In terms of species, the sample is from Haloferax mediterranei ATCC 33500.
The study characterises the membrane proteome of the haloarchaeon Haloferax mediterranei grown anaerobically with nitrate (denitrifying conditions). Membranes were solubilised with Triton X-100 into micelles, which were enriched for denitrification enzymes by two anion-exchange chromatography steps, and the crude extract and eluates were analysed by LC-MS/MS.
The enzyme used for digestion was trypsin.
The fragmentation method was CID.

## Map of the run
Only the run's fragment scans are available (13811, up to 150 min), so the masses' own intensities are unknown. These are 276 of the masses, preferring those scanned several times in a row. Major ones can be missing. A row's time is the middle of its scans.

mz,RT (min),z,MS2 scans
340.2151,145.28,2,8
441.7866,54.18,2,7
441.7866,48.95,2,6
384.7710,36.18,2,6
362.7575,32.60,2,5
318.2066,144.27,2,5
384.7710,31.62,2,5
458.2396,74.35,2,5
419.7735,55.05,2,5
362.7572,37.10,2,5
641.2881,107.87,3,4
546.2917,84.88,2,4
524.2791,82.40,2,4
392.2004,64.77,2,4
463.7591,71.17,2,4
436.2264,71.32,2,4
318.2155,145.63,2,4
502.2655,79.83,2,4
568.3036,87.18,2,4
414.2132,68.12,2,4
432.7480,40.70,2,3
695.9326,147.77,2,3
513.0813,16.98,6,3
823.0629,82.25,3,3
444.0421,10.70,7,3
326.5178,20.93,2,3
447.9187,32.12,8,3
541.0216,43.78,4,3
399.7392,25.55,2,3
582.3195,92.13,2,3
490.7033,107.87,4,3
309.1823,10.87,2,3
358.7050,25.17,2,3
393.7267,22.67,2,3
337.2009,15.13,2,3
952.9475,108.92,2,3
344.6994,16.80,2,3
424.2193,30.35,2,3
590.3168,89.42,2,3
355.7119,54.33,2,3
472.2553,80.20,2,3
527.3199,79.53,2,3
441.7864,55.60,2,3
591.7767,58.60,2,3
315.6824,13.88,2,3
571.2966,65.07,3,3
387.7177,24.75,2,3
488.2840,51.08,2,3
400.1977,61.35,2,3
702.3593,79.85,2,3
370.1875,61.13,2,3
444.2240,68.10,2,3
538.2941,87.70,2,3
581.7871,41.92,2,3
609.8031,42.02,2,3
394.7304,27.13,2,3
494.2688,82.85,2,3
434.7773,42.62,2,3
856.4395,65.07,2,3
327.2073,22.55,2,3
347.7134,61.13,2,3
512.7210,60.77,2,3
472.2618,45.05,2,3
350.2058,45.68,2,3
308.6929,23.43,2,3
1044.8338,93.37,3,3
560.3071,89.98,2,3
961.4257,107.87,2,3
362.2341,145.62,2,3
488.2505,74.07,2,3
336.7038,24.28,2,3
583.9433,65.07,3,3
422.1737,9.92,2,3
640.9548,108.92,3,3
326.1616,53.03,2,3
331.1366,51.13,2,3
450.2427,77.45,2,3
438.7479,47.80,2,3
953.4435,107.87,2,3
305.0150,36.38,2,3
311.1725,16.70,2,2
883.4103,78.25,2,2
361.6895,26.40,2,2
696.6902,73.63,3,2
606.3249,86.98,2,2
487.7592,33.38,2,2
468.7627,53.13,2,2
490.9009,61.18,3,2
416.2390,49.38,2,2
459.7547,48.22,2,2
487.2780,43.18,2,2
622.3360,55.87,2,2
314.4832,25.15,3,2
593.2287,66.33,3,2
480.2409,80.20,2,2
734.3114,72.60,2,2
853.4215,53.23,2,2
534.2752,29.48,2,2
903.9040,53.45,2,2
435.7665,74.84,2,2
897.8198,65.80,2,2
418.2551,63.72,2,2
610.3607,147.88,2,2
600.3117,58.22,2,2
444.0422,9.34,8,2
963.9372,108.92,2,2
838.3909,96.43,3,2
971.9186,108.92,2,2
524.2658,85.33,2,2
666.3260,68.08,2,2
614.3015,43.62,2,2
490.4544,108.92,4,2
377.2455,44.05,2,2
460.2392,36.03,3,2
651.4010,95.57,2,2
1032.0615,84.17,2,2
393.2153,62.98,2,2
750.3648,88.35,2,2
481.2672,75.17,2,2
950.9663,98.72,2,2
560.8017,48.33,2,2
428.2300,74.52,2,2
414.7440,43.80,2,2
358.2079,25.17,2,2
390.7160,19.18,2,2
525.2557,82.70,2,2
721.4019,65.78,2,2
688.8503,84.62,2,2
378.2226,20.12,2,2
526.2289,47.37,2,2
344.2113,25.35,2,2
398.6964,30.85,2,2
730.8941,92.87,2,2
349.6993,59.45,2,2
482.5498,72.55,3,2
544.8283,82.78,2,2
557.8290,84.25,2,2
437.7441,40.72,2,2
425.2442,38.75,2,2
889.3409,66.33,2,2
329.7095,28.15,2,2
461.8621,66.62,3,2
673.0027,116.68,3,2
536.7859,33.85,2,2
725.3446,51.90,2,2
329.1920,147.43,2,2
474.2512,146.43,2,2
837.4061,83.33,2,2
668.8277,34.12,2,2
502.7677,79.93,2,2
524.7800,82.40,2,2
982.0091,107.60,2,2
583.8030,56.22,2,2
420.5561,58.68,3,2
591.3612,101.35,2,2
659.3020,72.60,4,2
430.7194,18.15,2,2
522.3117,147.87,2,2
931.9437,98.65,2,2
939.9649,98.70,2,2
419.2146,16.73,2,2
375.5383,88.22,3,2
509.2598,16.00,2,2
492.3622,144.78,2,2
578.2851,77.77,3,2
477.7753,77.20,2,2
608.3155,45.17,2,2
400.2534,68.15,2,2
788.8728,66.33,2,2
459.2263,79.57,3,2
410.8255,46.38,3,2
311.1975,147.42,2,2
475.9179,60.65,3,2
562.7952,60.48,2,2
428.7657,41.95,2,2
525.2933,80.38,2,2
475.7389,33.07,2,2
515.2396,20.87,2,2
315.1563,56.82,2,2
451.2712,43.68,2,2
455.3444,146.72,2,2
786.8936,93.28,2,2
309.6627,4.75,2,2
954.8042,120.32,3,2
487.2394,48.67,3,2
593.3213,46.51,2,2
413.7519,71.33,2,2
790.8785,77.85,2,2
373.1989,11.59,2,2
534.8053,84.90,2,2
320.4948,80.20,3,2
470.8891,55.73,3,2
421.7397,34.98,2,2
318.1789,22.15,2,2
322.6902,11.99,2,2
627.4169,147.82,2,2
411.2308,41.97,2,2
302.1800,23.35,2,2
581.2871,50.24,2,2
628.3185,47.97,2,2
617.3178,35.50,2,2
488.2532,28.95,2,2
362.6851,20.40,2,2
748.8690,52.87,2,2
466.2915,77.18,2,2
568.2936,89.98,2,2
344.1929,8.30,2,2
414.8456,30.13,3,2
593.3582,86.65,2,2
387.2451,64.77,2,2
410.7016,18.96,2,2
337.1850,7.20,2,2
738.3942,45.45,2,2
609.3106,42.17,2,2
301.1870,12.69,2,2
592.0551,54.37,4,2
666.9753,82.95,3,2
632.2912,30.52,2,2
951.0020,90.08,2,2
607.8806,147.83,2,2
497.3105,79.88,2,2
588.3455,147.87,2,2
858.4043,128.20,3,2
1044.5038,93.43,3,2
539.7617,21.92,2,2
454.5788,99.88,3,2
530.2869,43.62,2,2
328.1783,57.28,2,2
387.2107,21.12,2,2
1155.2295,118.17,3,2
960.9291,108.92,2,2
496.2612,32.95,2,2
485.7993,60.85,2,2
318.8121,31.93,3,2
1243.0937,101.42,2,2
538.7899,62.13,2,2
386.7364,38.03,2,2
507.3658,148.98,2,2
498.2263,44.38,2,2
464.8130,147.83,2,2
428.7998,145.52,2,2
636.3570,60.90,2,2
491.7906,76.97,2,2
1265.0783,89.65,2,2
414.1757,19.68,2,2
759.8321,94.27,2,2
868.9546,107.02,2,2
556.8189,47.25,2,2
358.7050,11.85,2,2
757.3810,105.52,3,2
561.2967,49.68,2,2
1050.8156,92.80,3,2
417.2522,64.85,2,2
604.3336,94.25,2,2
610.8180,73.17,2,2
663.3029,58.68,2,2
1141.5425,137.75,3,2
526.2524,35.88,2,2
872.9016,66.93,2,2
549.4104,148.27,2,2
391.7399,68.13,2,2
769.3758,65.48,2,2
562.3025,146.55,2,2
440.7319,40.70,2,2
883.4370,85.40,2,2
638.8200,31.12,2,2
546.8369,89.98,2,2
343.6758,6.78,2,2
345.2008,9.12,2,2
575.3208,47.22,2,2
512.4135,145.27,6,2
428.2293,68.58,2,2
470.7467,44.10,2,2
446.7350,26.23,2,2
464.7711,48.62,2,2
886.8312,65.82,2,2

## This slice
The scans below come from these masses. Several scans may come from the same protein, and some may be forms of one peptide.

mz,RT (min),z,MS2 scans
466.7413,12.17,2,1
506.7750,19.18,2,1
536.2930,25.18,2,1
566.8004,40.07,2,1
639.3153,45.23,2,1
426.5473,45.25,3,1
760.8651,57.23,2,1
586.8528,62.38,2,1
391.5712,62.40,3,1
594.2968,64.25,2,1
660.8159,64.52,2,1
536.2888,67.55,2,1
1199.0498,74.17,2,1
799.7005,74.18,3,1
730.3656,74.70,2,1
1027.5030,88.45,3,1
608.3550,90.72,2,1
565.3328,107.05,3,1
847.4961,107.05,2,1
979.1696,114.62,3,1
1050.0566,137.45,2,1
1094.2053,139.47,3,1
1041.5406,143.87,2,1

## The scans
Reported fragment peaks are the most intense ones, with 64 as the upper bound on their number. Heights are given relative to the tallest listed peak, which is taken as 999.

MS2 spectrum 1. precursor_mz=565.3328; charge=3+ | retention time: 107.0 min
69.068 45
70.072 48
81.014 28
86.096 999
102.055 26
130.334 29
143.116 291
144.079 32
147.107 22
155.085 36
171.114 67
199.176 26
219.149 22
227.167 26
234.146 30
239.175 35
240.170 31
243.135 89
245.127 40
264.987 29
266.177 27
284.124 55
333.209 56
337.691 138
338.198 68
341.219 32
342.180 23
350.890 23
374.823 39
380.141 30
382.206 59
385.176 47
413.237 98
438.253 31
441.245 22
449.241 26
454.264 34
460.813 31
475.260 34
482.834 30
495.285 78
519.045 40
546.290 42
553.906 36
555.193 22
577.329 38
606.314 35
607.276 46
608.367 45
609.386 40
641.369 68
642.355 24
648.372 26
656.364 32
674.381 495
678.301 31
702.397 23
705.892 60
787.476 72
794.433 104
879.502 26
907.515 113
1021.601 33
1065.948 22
What each peak is:
* 234.146 = y2
* 333.209 = y3
* 577.329 = y5
* 674.381 = y6
* 337.691 = y6++
* 787.476 = y7
* 641.369 = y12++
* 705.892 = y13++
* 171.114 = b2
* 413.237 = b4
* 794.433 = b8
* 907.515 = b9
* 656.364 = y6-H2O
* 143.116 = a2
* 245.127 = internal PF
* 342.180 = internal PPF
* 382.206 = internal PGLN
* 441.245 = internal PPFV
* 495.285 = internal PGLNI
* 608.367 = internal PGLNII
* 86.096 = imm(L/I)
* 102.055 = imm(E)
Best match: GILEPGLNIIPPFVSK
Est. probability: 99%
Source protein: Phosphoesterase (hflC, I3R0L7)

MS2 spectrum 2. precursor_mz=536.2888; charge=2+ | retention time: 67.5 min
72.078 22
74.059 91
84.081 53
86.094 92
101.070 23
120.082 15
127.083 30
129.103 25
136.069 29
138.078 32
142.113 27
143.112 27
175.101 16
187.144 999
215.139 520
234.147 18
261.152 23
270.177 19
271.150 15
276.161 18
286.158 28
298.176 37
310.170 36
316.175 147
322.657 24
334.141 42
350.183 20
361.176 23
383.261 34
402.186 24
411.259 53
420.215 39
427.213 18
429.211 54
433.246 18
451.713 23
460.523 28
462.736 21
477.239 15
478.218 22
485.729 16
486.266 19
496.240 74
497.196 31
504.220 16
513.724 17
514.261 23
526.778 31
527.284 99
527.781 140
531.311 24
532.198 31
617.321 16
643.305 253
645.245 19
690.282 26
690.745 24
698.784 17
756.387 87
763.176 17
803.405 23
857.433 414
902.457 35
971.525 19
What each peak is:
* 310.170 = y2
* 496.240 = y4
* 643.305 = y5
* 756.387 = y6
* 857.433 = y7
* 215.139 = b2
* 129.103 = y1-H2O
* 478.218 = y4-H2O
* 420.215 = y7-H2O++
* 298.176 = b3-H2O
* 411.259 = b4-H2O
* 74.059 = a1
* 187.144 = a2
* 527.284 = parent-H2O++
* 527.781 = parent-NH3++
* 497.196 = internal FGEY
* 84.081 = imm(K-NH3)
* 86.094 = imm(L/I)
* 120.082 = imm(F)
Best match: TLTIFGEYK
Est. probability: 99%
Source protein: Phosphoesterase (hflC, I3R0L7)

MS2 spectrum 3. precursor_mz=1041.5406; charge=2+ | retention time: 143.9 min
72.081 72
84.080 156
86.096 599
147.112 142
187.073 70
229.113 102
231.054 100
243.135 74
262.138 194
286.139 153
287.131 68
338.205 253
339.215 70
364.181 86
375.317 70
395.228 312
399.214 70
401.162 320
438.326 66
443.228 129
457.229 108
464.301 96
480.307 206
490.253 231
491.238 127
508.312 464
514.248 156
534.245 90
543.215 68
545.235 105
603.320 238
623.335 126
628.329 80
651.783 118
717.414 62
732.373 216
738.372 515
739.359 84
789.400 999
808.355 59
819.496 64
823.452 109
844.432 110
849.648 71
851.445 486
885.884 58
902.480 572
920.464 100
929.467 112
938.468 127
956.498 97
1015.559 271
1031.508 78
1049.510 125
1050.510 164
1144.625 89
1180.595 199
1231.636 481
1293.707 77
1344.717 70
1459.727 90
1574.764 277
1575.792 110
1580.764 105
What each peak is:
* 147.112 = y1
* 262.138 = y2
* 490.253 = y4
* 603.320 = y5
* 732.373 = y6
* 789.400 = y7
* 902.480 = y8
* 1015.559 = y9
* 1231.636 = y11
* 1344.717 = y12
* 1459.727 = y13
* 1574.764 = y14
* 844.432 = y15++
* 929.467 = y17++
* 338.205 = b3
* 395.228 = b4
* 508.312 = b5
* 623.335 = b6
* 738.372 = b7
* 851.445 = b8
* 938.468 = b9
* 1180.595 = b11
* 1293.707 = b12
* 920.464 = b9-H2O
* 1049.510 = b10-H2O
* 1050.510 = b10-NH3
* 1575.792 = b15-NH3
* 823.452 = a8
* 286.139 = internal GLD
* 401.162 = internal GLDD
* 457.229 = internal LDDI
* 84.080 = imm(K-NH3)
* 86.096 = imm(L/I)
Best match: [Gln->pyro-Glu]-QLLGLDDISEILGELDLDK
Est. probability: 99%
Source protein: Phosphoesterase (hflC, I3R0L7)

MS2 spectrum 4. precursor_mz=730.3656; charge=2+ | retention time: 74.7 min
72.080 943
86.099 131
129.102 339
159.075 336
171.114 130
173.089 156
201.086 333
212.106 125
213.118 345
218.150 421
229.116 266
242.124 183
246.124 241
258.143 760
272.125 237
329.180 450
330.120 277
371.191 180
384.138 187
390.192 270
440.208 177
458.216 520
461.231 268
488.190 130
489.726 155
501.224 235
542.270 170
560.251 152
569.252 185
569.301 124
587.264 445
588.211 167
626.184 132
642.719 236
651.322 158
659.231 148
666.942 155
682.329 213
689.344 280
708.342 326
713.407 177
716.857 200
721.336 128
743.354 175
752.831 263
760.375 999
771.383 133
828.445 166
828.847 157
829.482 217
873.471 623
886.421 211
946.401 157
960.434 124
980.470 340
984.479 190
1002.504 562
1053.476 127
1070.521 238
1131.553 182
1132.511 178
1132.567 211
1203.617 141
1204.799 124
What each peak is:
* 218.150 = y2
* 390.192 = y4
* 461.231 = y5
* 689.344 = y7
* 760.375 = y8
* 873.471 = y9
* 1002.504 = y10
* 1131.553 = y11
* 651.322 = y13++
* 159.075 = b2
* 258.143 = b3
* 329.180 = b4
* 458.216 = b5
* 587.264 = b6
* 771.383 = b8
* 886.421 = b9
* 1070.521 = b11
* 129.102 = y1-H2O
* 743.354 = y8-NH3
* 984.479 = y10-H2O
* 440.208 = b5-H2O
* 569.252 = b6-H2O
* 682.329 = b7-H2O
* 201.086 = internal AE
* 229.116 = internal DL
* 371.191 = internal AVAE
* 72.080 = imm(V)
* 86.099 = imm(L/I)
Best match: SAVAEEIADLAGDAK
Est. probability: 99%
Source protein: Alkyl sulfatase-like hydrolase (HFX_4025, I3R910)

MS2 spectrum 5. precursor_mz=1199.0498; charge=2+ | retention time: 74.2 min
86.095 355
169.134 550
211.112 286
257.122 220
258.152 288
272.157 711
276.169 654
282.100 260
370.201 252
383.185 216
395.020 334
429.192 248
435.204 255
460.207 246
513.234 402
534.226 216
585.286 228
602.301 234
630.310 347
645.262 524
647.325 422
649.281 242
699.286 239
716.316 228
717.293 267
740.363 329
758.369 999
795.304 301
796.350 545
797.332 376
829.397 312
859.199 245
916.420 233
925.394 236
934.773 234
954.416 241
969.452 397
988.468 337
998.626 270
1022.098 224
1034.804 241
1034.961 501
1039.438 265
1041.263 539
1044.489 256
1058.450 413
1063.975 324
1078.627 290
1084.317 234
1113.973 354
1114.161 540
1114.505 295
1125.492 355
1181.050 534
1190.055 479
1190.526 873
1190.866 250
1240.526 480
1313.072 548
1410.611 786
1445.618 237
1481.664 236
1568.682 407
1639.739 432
What each peak is:
* 276.169 = y2
* 649.281 = y5
* 796.350 = y6
* 925.394 = y7
* 1125.492 = y9
* 1240.526 = y10
* 1410.611 = y12
* 1481.664 = y13
* 1568.682 = y14
* 1639.739 = y15
* 1034.961 = y19++
* 272.157 = b3
* 630.310 = b7
* 758.369 = b8
* 829.397 = b9
* 916.420 = b10
* 1044.489 = b12
* 258.152 = y2-H2O
* 513.234 = b6-H2O
* 740.363 = b8-H2O
* 969.452 = b11-H2O
* 1190.055 = parent-H2O++
* 1190.526 = parent-NH3++
* 86.095 = imm(L/I)
Best match: GLTGSDVQASAGLDSLEFDEETR
Est. probability: 99%
Source protein: Phosphoesterase (hflC, I3R0L7)

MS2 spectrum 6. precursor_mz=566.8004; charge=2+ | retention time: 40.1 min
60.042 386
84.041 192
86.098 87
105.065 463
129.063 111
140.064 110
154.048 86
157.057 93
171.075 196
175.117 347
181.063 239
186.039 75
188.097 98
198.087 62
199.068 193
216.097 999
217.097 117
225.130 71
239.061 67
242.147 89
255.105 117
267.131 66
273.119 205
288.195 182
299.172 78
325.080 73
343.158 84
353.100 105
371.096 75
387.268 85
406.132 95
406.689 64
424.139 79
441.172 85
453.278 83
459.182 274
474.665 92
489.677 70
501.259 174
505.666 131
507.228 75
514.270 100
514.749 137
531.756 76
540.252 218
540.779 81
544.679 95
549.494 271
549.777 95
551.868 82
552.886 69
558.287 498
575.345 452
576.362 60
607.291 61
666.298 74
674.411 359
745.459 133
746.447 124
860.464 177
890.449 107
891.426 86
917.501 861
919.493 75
What each peak is:
* 175.117 = y1
* 387.268 = y3
* 575.345 = y5
* 674.411 = y6
* 745.459 = y7
* 860.464 = y8
* 917.501 = y9
* 216.097 = b2
* 273.119 = b3
* 459.182 = b5
* 514.270 = y10-H2O++
* 198.087 = b2-H2O
* 199.068 = b2-NH3
* 255.105 = b3-H2O
* 441.172 = b5-H2O
* 558.287 = parent-NH3++
* 343.158 = internal GDAV
* 86.098 = imm(L/I)
Best match: SQGDAVSTVLR
Est. probability: 99%
Source protein: Phosphoesterase (hflC, I3R0L7)

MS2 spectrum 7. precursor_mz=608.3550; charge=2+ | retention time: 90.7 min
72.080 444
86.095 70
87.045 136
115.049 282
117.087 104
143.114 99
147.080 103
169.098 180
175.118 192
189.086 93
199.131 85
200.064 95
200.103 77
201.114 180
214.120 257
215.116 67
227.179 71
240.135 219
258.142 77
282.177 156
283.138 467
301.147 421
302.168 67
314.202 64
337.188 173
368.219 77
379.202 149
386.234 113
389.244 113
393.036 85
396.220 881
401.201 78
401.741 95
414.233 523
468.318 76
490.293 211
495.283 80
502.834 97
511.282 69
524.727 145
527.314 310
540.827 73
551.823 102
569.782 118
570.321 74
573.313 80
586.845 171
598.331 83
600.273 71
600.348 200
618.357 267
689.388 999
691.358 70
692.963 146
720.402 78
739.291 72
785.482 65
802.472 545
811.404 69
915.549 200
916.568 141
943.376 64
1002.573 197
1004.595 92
What each peak is:
* 175.118 = y1
* 389.244 = y3
* 490.293 = y4
* 618.357 = y5
* 689.388 = y6
* 802.472 = y7
* 401.741 = y7++
* 915.549 = y8
* 1002.573 = y9
* 115.049 = b1
* 214.120 = b2
* 301.147 = b3
* 414.233 = b4
* 527.314 = b5
* 600.348 = y5-H2O
* 283.138 = b3-H2O
* 396.220 = b4-H2O
* 386.234 = a4
* 200.103 = internal AQ
* 72.080 = imm(V)
* 86.095 = imm(L/I)
Best match: [Carbamyl]-AVSLLAQTTLR
Est. probability: 90%
Source protein: Phosphoesterase (hflC, I3R0L7)

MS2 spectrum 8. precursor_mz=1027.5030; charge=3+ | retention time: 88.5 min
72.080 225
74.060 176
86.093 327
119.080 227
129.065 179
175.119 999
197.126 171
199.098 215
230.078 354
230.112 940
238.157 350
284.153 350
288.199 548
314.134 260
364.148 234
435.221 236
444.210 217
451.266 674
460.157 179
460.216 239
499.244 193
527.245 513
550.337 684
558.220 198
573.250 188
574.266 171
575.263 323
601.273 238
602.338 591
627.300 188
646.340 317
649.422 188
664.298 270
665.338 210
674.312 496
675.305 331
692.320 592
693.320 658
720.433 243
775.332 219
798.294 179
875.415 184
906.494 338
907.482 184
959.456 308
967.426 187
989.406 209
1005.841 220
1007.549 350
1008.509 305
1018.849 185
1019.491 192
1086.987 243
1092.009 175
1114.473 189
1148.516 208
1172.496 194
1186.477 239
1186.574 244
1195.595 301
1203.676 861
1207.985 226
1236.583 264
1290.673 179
What each peak is:
* 175.119 = y1
* 288.199 = y2
* 451.266 = y3
* 550.337 = y4
* 720.433 = y6
* 906.494 = y8
* 1007.549 = y9
* 1203.676 = y11
* 602.338 = y11++
* 230.112 = b2
* 692.320 = b6
* 1186.574 = y22-NH3++
* 314.134 = b3-NH3
* 460.216 = b4-H2O
* 674.312 = b6-H2O
* 675.305 = b6-NH3
* 74.060 = a1
* 197.126 = internal VP
* 230.078 = internal DN
* 364.148 = internal TFD
* 527.245 = internal PTQEA
* 72.080 = imm(V)
Best match: TQTFDVPTQEAITEDNSPVTADAVVYIR
Est. probability: 90%
Source protein: Phosphoesterase (hflC, I3R0L7)

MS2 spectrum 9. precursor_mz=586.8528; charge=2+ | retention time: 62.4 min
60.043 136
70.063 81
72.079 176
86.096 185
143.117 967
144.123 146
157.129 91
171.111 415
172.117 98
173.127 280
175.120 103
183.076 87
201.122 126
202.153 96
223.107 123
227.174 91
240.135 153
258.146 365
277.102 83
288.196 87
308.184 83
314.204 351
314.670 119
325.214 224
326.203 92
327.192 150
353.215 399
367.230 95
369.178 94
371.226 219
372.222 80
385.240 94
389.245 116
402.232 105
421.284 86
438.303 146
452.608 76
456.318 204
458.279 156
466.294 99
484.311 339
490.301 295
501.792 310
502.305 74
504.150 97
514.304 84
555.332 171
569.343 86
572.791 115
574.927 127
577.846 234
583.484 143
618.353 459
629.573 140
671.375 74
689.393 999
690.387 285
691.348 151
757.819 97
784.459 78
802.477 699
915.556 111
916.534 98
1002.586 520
Against scan 7, this peptide measures about 43.00 Da lighter. Shared peaks include scan 7's y1, y3, y4, y5, y6, y7, y8 and y9. Shifted by that mass: that scan's b2 to 171.111, b3 to 258.146, b4 to 371.226, b5 to 484.311.
What each peak is:
* 175.120 = y1
* 288.196 = y2
* 389.245 = y3
* 490.301 = y4
* 618.353 = y5
* 689.393 = y6
* 802.477 = y7
* 915.556 = y8
* 458.279 = y8++
* 1002.586 = y9
* 501.792 = y9++
* 171.111 = b2
* 258.146 = b3
* 371.226 = b4
* 484.311 = b5
* 784.459 = b8
* 372.222 = y3-NH3
* 671.375 = y6-H2O
* 240.135 = b3-H2O
* 353.215 = b4-H2O
* 466.294 = b5-H2O
* 143.117 = a2
* 456.318 = a5
* 577.846 = parent-H2O++
* 173.127 = internal SL-CO
* 201.122 = internal SL
* 227.174 = internal LL
* 314.204 = internal SLL
* 385.240 = internal SLLA
* 60.043 = imm(S)
* 72.079 = imm(V)
* 86.096 = imm(L/I)
Best match: AVSLLAQTTLR
Est. probability: 99%
Source protein: Phosphoesterase (hflC, I3R0L7)

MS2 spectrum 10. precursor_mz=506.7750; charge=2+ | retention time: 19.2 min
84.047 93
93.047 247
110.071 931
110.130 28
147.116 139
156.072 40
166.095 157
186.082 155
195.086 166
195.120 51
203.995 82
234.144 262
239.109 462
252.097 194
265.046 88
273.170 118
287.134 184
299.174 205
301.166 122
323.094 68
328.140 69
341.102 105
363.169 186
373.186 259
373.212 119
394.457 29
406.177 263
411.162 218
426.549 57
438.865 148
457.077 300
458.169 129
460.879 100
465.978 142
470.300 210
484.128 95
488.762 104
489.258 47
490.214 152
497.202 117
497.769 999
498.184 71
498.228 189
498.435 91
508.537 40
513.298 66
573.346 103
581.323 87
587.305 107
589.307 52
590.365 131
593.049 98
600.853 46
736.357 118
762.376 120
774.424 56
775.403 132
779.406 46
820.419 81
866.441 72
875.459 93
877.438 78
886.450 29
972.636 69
What each peak is:
* 147.116 = y1
* 234.144 = y2
* 774.424 = y7
* 239.109 = b2
* 779.406 = b7
* 866.441 = b8
* 406.177 = b4-H2O
* 762.376 = b7-NH3
* 497.769 = parent-H2O++
* 287.134 = internal TAN
* 110.071 = imm(H)
Best match: HTANLIESK
Est. probability: 70%
Source protein: Uncharacterized protein (HFX_1293, I3R445), if the peptide is right

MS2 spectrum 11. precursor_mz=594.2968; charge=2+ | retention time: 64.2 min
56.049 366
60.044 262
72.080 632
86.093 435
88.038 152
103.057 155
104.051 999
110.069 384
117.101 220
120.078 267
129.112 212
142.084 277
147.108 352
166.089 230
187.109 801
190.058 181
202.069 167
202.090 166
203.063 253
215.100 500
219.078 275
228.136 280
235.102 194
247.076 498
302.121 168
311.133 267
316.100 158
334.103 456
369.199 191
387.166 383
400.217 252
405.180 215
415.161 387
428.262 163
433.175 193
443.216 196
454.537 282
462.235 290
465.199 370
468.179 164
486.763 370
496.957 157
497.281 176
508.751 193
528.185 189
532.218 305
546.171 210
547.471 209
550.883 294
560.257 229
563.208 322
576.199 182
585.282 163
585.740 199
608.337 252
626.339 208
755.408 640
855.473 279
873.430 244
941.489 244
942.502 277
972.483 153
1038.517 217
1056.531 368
What each peak is:
* 608.337 = y5
* 755.408 = y6
* 1056.531 = y9
* 247.076 = b2
* 334.103 = b3
* 433.175 = b4
* 187.109 = y2-NH3
* 1038.517 = y9-H2O
* 316.100 = b3-H2O
* 415.161 = b4-H2O
* 219.078 = a2
* 405.180 = a4
* 585.282 = parent-H2O++
* 462.235 = internal YQLG
* 60.044 = imm(S)
* 72.080 = imm(V)
* 88.038 = imm(D)
* 104.051 = imm(M)
Best match: MDSVFYQLGK
Est. probability: 90%
Source protein: Phosphoesterase (hflC, I3R0L7)

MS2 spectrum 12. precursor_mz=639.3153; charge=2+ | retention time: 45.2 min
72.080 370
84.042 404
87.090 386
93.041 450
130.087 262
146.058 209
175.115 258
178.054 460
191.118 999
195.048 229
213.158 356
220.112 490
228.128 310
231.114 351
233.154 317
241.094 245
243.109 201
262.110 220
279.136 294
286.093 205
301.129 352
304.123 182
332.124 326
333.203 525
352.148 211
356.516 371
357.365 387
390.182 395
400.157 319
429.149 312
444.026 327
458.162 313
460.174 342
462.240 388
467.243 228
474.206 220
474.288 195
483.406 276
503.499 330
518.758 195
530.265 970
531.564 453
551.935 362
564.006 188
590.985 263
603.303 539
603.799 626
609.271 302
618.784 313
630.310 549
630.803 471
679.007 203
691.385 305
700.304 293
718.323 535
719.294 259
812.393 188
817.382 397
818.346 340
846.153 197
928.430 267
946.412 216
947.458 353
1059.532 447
What each peak is:
* 603.303 = y4
* 718.323 = y5
* 817.382 = y6
* 1059.532 = y8
* 530.265 = y8++
* 603.799 = y9++
* 812.393 = b7
* 700.304 = y5-H2O
* 928.430 = y7-H2O
* 191.118 = a2
* 630.310 = parent-H2O++
* 630.803 = parent-NH3++
* 72.080 = imm(V)
Best match: AFLEVDHYQR
Est. probability: 99%
Source protein: Phosphoesterase (hflC, I3R0L7)

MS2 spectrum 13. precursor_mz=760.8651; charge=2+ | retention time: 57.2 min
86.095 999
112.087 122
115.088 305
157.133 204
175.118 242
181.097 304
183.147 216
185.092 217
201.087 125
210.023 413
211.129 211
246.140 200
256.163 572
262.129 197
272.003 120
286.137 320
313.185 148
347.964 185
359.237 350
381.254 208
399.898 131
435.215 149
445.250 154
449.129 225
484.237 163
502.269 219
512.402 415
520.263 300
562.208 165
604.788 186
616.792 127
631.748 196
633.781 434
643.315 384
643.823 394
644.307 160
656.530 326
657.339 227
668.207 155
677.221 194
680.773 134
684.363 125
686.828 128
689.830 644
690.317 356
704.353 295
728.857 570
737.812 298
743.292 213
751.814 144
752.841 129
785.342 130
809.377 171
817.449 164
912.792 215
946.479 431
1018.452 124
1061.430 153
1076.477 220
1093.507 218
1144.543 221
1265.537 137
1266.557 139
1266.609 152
What each peak is:
* 175.118 = y1
* 359.237 = y3
* 704.353 = y6
* 817.449 = y7
* 946.479 = y8
* 1093.507 = y9
* 604.788 = y10++
* 1265.537 = y11
* 689.830 = y12++
* 256.163 = b3
* 313.185 = b4
* 1061.430 = b10
* 1076.477 = y9-NH3
* 1144.543 = y10-CH4SO
* 115.088 = a2
* 286.137 = internal LGD
* 449.129 = internal GDM[Oxidation]E
* 86.095 = imm(L/I)
* 112.087 = imm(R-NH3)
Best match: AALGDM[Oxidation]ELDETLAR
Est. probability: 99%
Source protein: Phosphoesterase (hflC, I3R0L7)

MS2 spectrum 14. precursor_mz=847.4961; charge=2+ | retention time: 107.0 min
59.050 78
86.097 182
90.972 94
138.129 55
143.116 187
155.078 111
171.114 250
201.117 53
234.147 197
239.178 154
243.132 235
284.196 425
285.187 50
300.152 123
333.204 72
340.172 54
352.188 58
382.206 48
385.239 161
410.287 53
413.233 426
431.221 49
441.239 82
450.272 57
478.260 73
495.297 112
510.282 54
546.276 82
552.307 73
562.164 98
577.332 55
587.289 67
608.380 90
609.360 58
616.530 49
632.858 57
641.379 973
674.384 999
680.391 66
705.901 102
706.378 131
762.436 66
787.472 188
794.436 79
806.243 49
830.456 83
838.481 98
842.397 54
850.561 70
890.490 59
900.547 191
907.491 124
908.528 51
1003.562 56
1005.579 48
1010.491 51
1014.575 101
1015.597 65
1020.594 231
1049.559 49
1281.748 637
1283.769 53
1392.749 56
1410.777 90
The same neutral mass as scan 1, at another charge and at about the same time. The peaks in common include scan 1's b4, b8, y2, y5, y6, y7, y12++ and y13++.
What each peak is:
* 234.147 = y2
* 577.332 = y5
* 674.384 = y6
* 787.472 = y7
* 900.547 = y8
* 1014.575 = y9
* 1281.748 = y12
* 641.379 = y12++
* 1410.777 = y13
* 705.901 = y13++
* 762.436 = y14++
* 171.114 = b2
* 284.196 = b3
* 413.233 = b4
* 510.282 = b5
* 680.391 = b7
* 794.436 = b8
* 1020.594 = b10
* 632.858 = y12-NH3++
* 890.490 = b9-NH3
* 1003.562 = b10-NH3
* 143.116 = a2
* 838.481 = parent-H2O++
* 243.132 = internal LE
* 382.206 = internal PGLN
* 86.097 = imm(L/I)
Best match: GILEPGLNIIPPFVSK
Est. probability: 99%
Source protein: Phosphoesterase (hflC, I3R0L7)

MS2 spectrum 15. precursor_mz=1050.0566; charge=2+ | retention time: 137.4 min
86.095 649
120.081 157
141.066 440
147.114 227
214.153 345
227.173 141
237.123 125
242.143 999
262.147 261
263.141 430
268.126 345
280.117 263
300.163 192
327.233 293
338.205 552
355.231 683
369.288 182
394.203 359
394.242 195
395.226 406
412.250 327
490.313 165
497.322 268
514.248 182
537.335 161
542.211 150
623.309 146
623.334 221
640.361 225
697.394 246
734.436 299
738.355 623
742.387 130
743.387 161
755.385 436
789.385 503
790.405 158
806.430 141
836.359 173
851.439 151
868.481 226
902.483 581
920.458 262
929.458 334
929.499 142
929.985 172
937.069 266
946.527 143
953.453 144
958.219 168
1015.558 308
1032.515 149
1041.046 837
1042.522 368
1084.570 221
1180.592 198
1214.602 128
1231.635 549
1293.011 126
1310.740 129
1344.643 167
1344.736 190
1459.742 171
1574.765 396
Compared with scan 3, the neutral mass is about 17.03 Da heavier. The peaks in common include scan 3's y1, y7, y8, y9, y11, y12, y13 and y14. Shifted by that mass: that scan's b3 to 355.231, b4 to 412.250, b6 to 640.361, b8 to 868.481, b12 to 1310.740.
What each peak is:
* 147.114 = y1
* 789.385 = y7
* 902.483 = y8
* 1015.558 = y9
* 1231.635 = y11
* 1344.736 = y12
* 1459.742 = y13
* 1574.765 = y14
* 929.499 = y17++
* 355.231 = b3
* 412.250 = b4
* 640.361 = b6
* 755.385 = b7
* 868.481 = b8
* 1084.570 = b10
* 1310.740 = b12
* 1214.602 = y11-NH3
* 338.205 = b3-NH3
* 394.242 = b4-H2O
* 395.226 = b4-NH3
* 623.334 = b6-NH3
* 738.355 = b7-NH3
* 851.439 = b8-NH3
* 1180.592 = b11-NH3
* 214.153 = a2
* 327.233 = a3
* 1041.046 = parent-H2O++
* 227.173 = internal LL
* 86.095 = imm(L/I)
Best match: QLLGLDDISEILGELDLDK
Est. probability: 99%
Source protein: Phosphoesterase (hflC, I3R0L7)

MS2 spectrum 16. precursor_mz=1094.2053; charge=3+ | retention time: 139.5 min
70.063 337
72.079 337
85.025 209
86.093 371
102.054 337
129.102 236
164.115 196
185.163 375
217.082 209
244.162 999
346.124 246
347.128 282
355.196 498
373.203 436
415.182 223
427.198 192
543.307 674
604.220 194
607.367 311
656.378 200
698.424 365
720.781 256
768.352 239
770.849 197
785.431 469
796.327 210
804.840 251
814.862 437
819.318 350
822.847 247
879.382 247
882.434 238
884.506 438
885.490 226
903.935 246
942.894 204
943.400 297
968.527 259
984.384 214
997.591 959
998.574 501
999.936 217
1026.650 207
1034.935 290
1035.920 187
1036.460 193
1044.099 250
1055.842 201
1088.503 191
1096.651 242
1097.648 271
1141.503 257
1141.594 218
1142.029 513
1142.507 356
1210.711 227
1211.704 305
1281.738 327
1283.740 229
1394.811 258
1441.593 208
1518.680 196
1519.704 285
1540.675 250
What each peak is: none
Best match: unknown
A peptide near this m/z would explain some peaks: VTEDSHVLDEGEEVSEELANVLVELGIEPK/3 at m/z 1093.54, with b7 768.352, y8 884.506, y9 997.591, y11 1210.711, y12 1281.738

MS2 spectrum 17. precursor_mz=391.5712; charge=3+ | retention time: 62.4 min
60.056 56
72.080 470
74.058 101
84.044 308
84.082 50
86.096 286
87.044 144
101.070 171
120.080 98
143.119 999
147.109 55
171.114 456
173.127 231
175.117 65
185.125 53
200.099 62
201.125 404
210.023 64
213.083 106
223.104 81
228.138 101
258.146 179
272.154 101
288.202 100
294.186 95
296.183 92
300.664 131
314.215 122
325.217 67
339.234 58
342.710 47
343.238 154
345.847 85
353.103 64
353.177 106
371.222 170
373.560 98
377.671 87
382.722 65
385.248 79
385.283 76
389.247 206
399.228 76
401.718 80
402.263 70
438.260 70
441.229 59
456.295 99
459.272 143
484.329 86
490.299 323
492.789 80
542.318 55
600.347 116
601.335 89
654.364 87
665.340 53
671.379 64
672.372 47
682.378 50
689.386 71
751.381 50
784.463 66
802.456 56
The same neutral mass as scan 9, at another charge and at about the same time. Shared peaks include scan 9's b3, b4, b8, y1, y2, y3, y4 and y6.
What each peak is:
* 175.117 = y1
* 288.202 = y2
* 389.247 = y3
* 490.299 = y4
* 689.386 = y6
* 171.114 = b2
* 258.146 = b3
* 371.222 = b4
* 784.463 = b8
* 600.347 = y5-H2O
* 601.335 = y5-NH3
* 671.379 = y6-H2O
* 672.372 = y6-NH3
* 492.789 = y9-H2O++
* 143.119 = a2
* 173.127 = internal SL-CO
* 201.125 = internal SL
* 72.080 = imm(V)
* 74.058 = imm(T)
* 84.044 = imm(Q-NH3)
* 86.096 = imm(L/I)
* 101.070 = imm(Q)
Best match: AVSLLAQTTLR
Est. probability: 99%
Source protein: Phosphoesterase (hflC, I3R0L7)

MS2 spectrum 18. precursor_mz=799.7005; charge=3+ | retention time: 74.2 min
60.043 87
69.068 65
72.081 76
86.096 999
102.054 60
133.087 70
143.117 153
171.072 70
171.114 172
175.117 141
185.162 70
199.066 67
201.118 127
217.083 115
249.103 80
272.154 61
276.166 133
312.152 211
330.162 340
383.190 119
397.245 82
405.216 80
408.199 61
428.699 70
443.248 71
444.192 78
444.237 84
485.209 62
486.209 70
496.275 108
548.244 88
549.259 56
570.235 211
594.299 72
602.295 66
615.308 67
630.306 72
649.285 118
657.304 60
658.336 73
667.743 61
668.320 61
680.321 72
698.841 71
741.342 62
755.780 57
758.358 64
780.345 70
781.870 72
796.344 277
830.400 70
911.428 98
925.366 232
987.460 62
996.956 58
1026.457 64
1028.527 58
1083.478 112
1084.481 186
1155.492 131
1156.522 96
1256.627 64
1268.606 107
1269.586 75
Same neutral mass as scan 5, at another charge and at about the same time. The peaks in common include that scan's b7, b8, y2, y5 and y6.
What each peak is:
* 175.117 = y1
* 276.166 = y2
* 405.216 = y3
* 649.285 = y5
* 796.344 = y6
* 741.342 = y13++
* 171.114 = b2
* 630.306 = b7
* 758.358 = b8
* 987.460 = b11
* 668.320 = y11-H2O++
* 1026.457 = y19-NH3++
* 143.117 = a2
* 312.152 = internal SLE-H2O
* 330.162 = internal SLE
* 60.043 = imm(S)
* 72.081 = imm(V)
* 86.096 = imm(L/I)
* 102.054 = imm(E)
Best match: GLTGSDVQASAGLDSLEFDEETR
Est. probability: 90%
Source protein: Phosphoesterase (hflC, I3R0L7)

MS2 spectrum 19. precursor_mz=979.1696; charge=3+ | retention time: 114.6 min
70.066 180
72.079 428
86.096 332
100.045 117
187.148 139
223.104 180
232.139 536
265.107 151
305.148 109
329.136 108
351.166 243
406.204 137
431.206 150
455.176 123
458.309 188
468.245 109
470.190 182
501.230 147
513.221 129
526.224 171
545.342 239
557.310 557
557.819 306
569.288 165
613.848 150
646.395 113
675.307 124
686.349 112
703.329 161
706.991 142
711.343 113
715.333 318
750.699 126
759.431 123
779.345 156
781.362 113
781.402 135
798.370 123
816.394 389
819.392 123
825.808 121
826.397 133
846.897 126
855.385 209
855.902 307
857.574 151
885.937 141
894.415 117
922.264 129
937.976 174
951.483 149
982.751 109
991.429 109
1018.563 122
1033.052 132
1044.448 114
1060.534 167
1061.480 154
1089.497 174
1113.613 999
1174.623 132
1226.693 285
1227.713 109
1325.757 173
What each peak is:
* 232.139 = y2
* 458.309 = y4
* 545.342 = y5
* 646.395 = y6
* 1113.613 = y10
* 557.310 = y10++
* 1226.693 = y11
* 613.848 = y11++
* 1325.757 = y12
* 1060.534 = y20++
* 816.394 = b8
* 1061.480 = b11
* 798.370 = b8-H2O
* 855.385 = b9-H2O
* 1044.448 = b11-NH3
* 431.206 = internal ELTS
* 569.288 = internal PQELT
* 70.066 = imm(P)
* 72.079 = imm(V)
* 86.096 = imm(L/I)
Best match: GMETVANIGTSPSTTYVLPQELTSLLGR
Est. probability: 90%
Source protein: Phosphoesterase (hflC, I3R0L7)

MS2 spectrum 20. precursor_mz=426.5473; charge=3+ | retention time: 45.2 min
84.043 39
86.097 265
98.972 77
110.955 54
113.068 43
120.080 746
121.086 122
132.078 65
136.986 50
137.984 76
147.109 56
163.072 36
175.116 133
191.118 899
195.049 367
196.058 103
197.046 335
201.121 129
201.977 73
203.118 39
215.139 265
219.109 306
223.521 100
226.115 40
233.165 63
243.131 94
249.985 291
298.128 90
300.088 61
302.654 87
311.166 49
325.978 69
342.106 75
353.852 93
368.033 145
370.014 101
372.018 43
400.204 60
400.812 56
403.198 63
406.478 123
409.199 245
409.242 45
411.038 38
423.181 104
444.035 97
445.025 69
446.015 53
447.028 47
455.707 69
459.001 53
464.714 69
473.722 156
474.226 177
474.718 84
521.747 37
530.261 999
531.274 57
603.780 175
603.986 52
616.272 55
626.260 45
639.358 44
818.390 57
What each peak is:
* 175.116 = y1
* 409.199 = y6++
* 473.722 = y7++
* 530.261 = y8++
* 219.109 = b2
* 464.714 = y7-H2O++
* 521.747 = y8-NH3++
* 191.118 = a2
* 215.139 = internal LE-CO
* 243.131 = internal LE
* 84.043 = imm(E-H2O)
* 86.097 = imm(L/I)
* 120.080 = imm(F)
* 474.226 = y7++ 13C
Best match: AFLEVDHYQR
Est. probability: 90%
Source protein: Phosphoesterase (hflC, I3R0L7)

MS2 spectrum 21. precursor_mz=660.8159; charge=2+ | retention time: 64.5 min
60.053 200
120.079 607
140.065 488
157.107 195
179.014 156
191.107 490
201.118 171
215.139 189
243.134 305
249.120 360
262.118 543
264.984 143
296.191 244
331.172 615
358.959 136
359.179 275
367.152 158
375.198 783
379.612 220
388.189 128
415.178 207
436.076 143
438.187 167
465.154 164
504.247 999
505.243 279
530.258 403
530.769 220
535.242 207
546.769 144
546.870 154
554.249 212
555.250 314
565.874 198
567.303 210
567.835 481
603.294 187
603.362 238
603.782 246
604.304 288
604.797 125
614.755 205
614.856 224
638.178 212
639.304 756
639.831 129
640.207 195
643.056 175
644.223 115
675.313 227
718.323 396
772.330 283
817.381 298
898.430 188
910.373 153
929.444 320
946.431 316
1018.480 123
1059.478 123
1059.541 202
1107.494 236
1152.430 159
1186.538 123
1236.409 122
Compared with scan 12, this peptide measures about 43.00 Da heavier. The peaks in common include that scan's y4, y5, y6, y8 and y8++.
What each peak is:
* 603.294 = y4
* 718.323 = y5
* 817.381 = y6
* 946.431 = y7
* 1059.541 = y8
* 530.258 = y8++
* 262.118 = b2
* 375.198 = b3
* 504.247 = b4
* 1018.480 = b8
* 157.107 = y1-H2O
* 120.079 = imm(F)
Best match: [Carbamyl]-AFLEVDHYQR
Est. probability: 80%
Source protein: Phosphoesterase (hflC, I3R0L7), if the peptide is right

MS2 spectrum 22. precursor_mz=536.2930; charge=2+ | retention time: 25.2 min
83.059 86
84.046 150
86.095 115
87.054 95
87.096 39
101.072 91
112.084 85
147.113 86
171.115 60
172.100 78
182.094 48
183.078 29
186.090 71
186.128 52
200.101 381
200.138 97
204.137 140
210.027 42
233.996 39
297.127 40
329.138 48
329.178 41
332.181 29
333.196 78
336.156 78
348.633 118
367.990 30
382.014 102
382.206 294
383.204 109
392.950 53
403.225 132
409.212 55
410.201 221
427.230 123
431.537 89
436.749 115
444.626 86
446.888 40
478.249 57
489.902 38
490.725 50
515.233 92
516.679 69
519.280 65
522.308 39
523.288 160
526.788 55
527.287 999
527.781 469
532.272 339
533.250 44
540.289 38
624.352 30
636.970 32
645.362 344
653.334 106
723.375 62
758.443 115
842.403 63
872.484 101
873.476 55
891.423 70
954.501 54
What each peak is:
* 147.113 = y1
* 204.137 = y2
* 403.225 = y4
* 532.272 = y5
* 645.362 = y6
* 758.443 = y7
* 872.484 = y8
* 436.749 = y8++
* 200.101 = b2
* 427.230 = b4
* 182.094 = b2-H2O
* 183.078 = b2-NH3
* 409.212 = b4-H2O
* 410.201 = b4-NH3
* 522.308 = b5-H2O
* 523.288 = b5-NH3
* 723.375 = b7-NH3
* 101.072 = a1
* 527.287 = parent-H2O++
* 527.781 = parent-NH3++
* 86.095 = imm(L/I)
Best match: QANIIEAQGK
Est. probability: 99%
Source protein: Phosphoesterase (hflC, I3R0L7)

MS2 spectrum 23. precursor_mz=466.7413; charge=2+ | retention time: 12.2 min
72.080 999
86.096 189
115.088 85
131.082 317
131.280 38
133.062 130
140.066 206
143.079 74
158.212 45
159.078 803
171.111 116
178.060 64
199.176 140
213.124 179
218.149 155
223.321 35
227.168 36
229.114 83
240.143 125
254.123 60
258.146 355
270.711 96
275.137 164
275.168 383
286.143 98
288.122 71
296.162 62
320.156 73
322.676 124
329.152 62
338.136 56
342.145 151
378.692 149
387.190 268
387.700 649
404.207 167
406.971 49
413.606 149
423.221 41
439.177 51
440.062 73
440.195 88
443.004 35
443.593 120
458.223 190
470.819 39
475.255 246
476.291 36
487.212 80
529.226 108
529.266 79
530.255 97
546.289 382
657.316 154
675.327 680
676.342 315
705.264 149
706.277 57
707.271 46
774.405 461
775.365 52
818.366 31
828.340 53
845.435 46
What each peak is:
* 218.149 = y2
* 275.168 = y3
* 404.207 = y4
* 475.255 = y5
* 546.289 = y6
* 675.327 = y7
* 774.405 = y8
* 387.700 = y8++
* 845.435 = y9
* 423.221 = y9++
* 159.078 = b2
* 258.146 = b3
* 387.190 = b4
* 458.223 = b5
* 529.266 = b6
* 657.316 = y7-H2O
* 378.692 = y8-H2O++
* 131.082 = a2
* 171.111 = internal AV
* 72.080 = imm(V)
Best match: SAVEAAEGAK
Est. probability: 90%
Source protein: Phosphoesterase (hflC, I3R0L7)

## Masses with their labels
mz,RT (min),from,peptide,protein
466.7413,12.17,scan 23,SAVEAAEGAK,hflC
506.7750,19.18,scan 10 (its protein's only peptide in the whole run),HTANLIESK (uncertain),"Uncharacterized protein (I3R445), if the peptide is right (rests on one peptide)"
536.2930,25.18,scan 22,QANIIEAQGK,hflC
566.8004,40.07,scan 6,SQGDAVSTVLR,hflC
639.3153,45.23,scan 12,AFLEVDHYQR,hflC
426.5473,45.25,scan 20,AFLEVDHYQR,hflC
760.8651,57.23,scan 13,AALGDM[Oxidation]ELDETLAR,hflC
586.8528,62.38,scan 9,AVSLLAQTTLR,hflC
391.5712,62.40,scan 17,AVSLLAQTTLR,hflC
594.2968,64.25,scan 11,MDSVFYQLGK,hflC
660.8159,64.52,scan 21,[Carbamyl]-AFLEVDHYQR (uncertain),"hflC, if the peptide is right"
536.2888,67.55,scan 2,TLTIFGEYK,hflC
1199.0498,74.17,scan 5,GLTGSDVQASAGLDSLEFDEETR,hflC
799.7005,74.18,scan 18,GLTGSDVQASAGLDSLEFDEETR,hflC
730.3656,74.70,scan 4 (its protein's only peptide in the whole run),SAVAEEIADLAGDAK,Alkyl sulfatase-like hydrolase (I3R910) (rests on one peptide)
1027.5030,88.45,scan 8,TQTFDVPTQEAITEDNSPVTADAVVYIR,hflC
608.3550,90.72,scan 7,[Carbamyl]-AVSLLAQTTLR,hflC
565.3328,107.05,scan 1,GILEPGLNIIPPFVSK,hflC
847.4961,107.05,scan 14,GILEPGLNIIPPFVSK,hflC
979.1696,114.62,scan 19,GMETVANIGTSPSTTYVLPQELTSLLGR,hflC
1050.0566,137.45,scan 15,QLLGLDDISEILGELDLDK,hflC
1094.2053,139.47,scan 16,unlabelled,-
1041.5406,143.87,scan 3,[Gln->pyro-Glu]-QLLGLDDISEILGELDLDK,hflC

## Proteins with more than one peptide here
- Scans 1, 2, 3, 5, 6, 7, 8, 9, 11, 12, 13, 14, 15, 17, 18, 19, 20, 22 and 23: 13 peptides of Phosphoesterase (hflC, I3R0L7). These scans cover residues 1-10, 90-114, 122-149, 156-190, 254-273, 281-291, 307-334 and 338-379 of its 405 residues. Scan 21 may belong here too.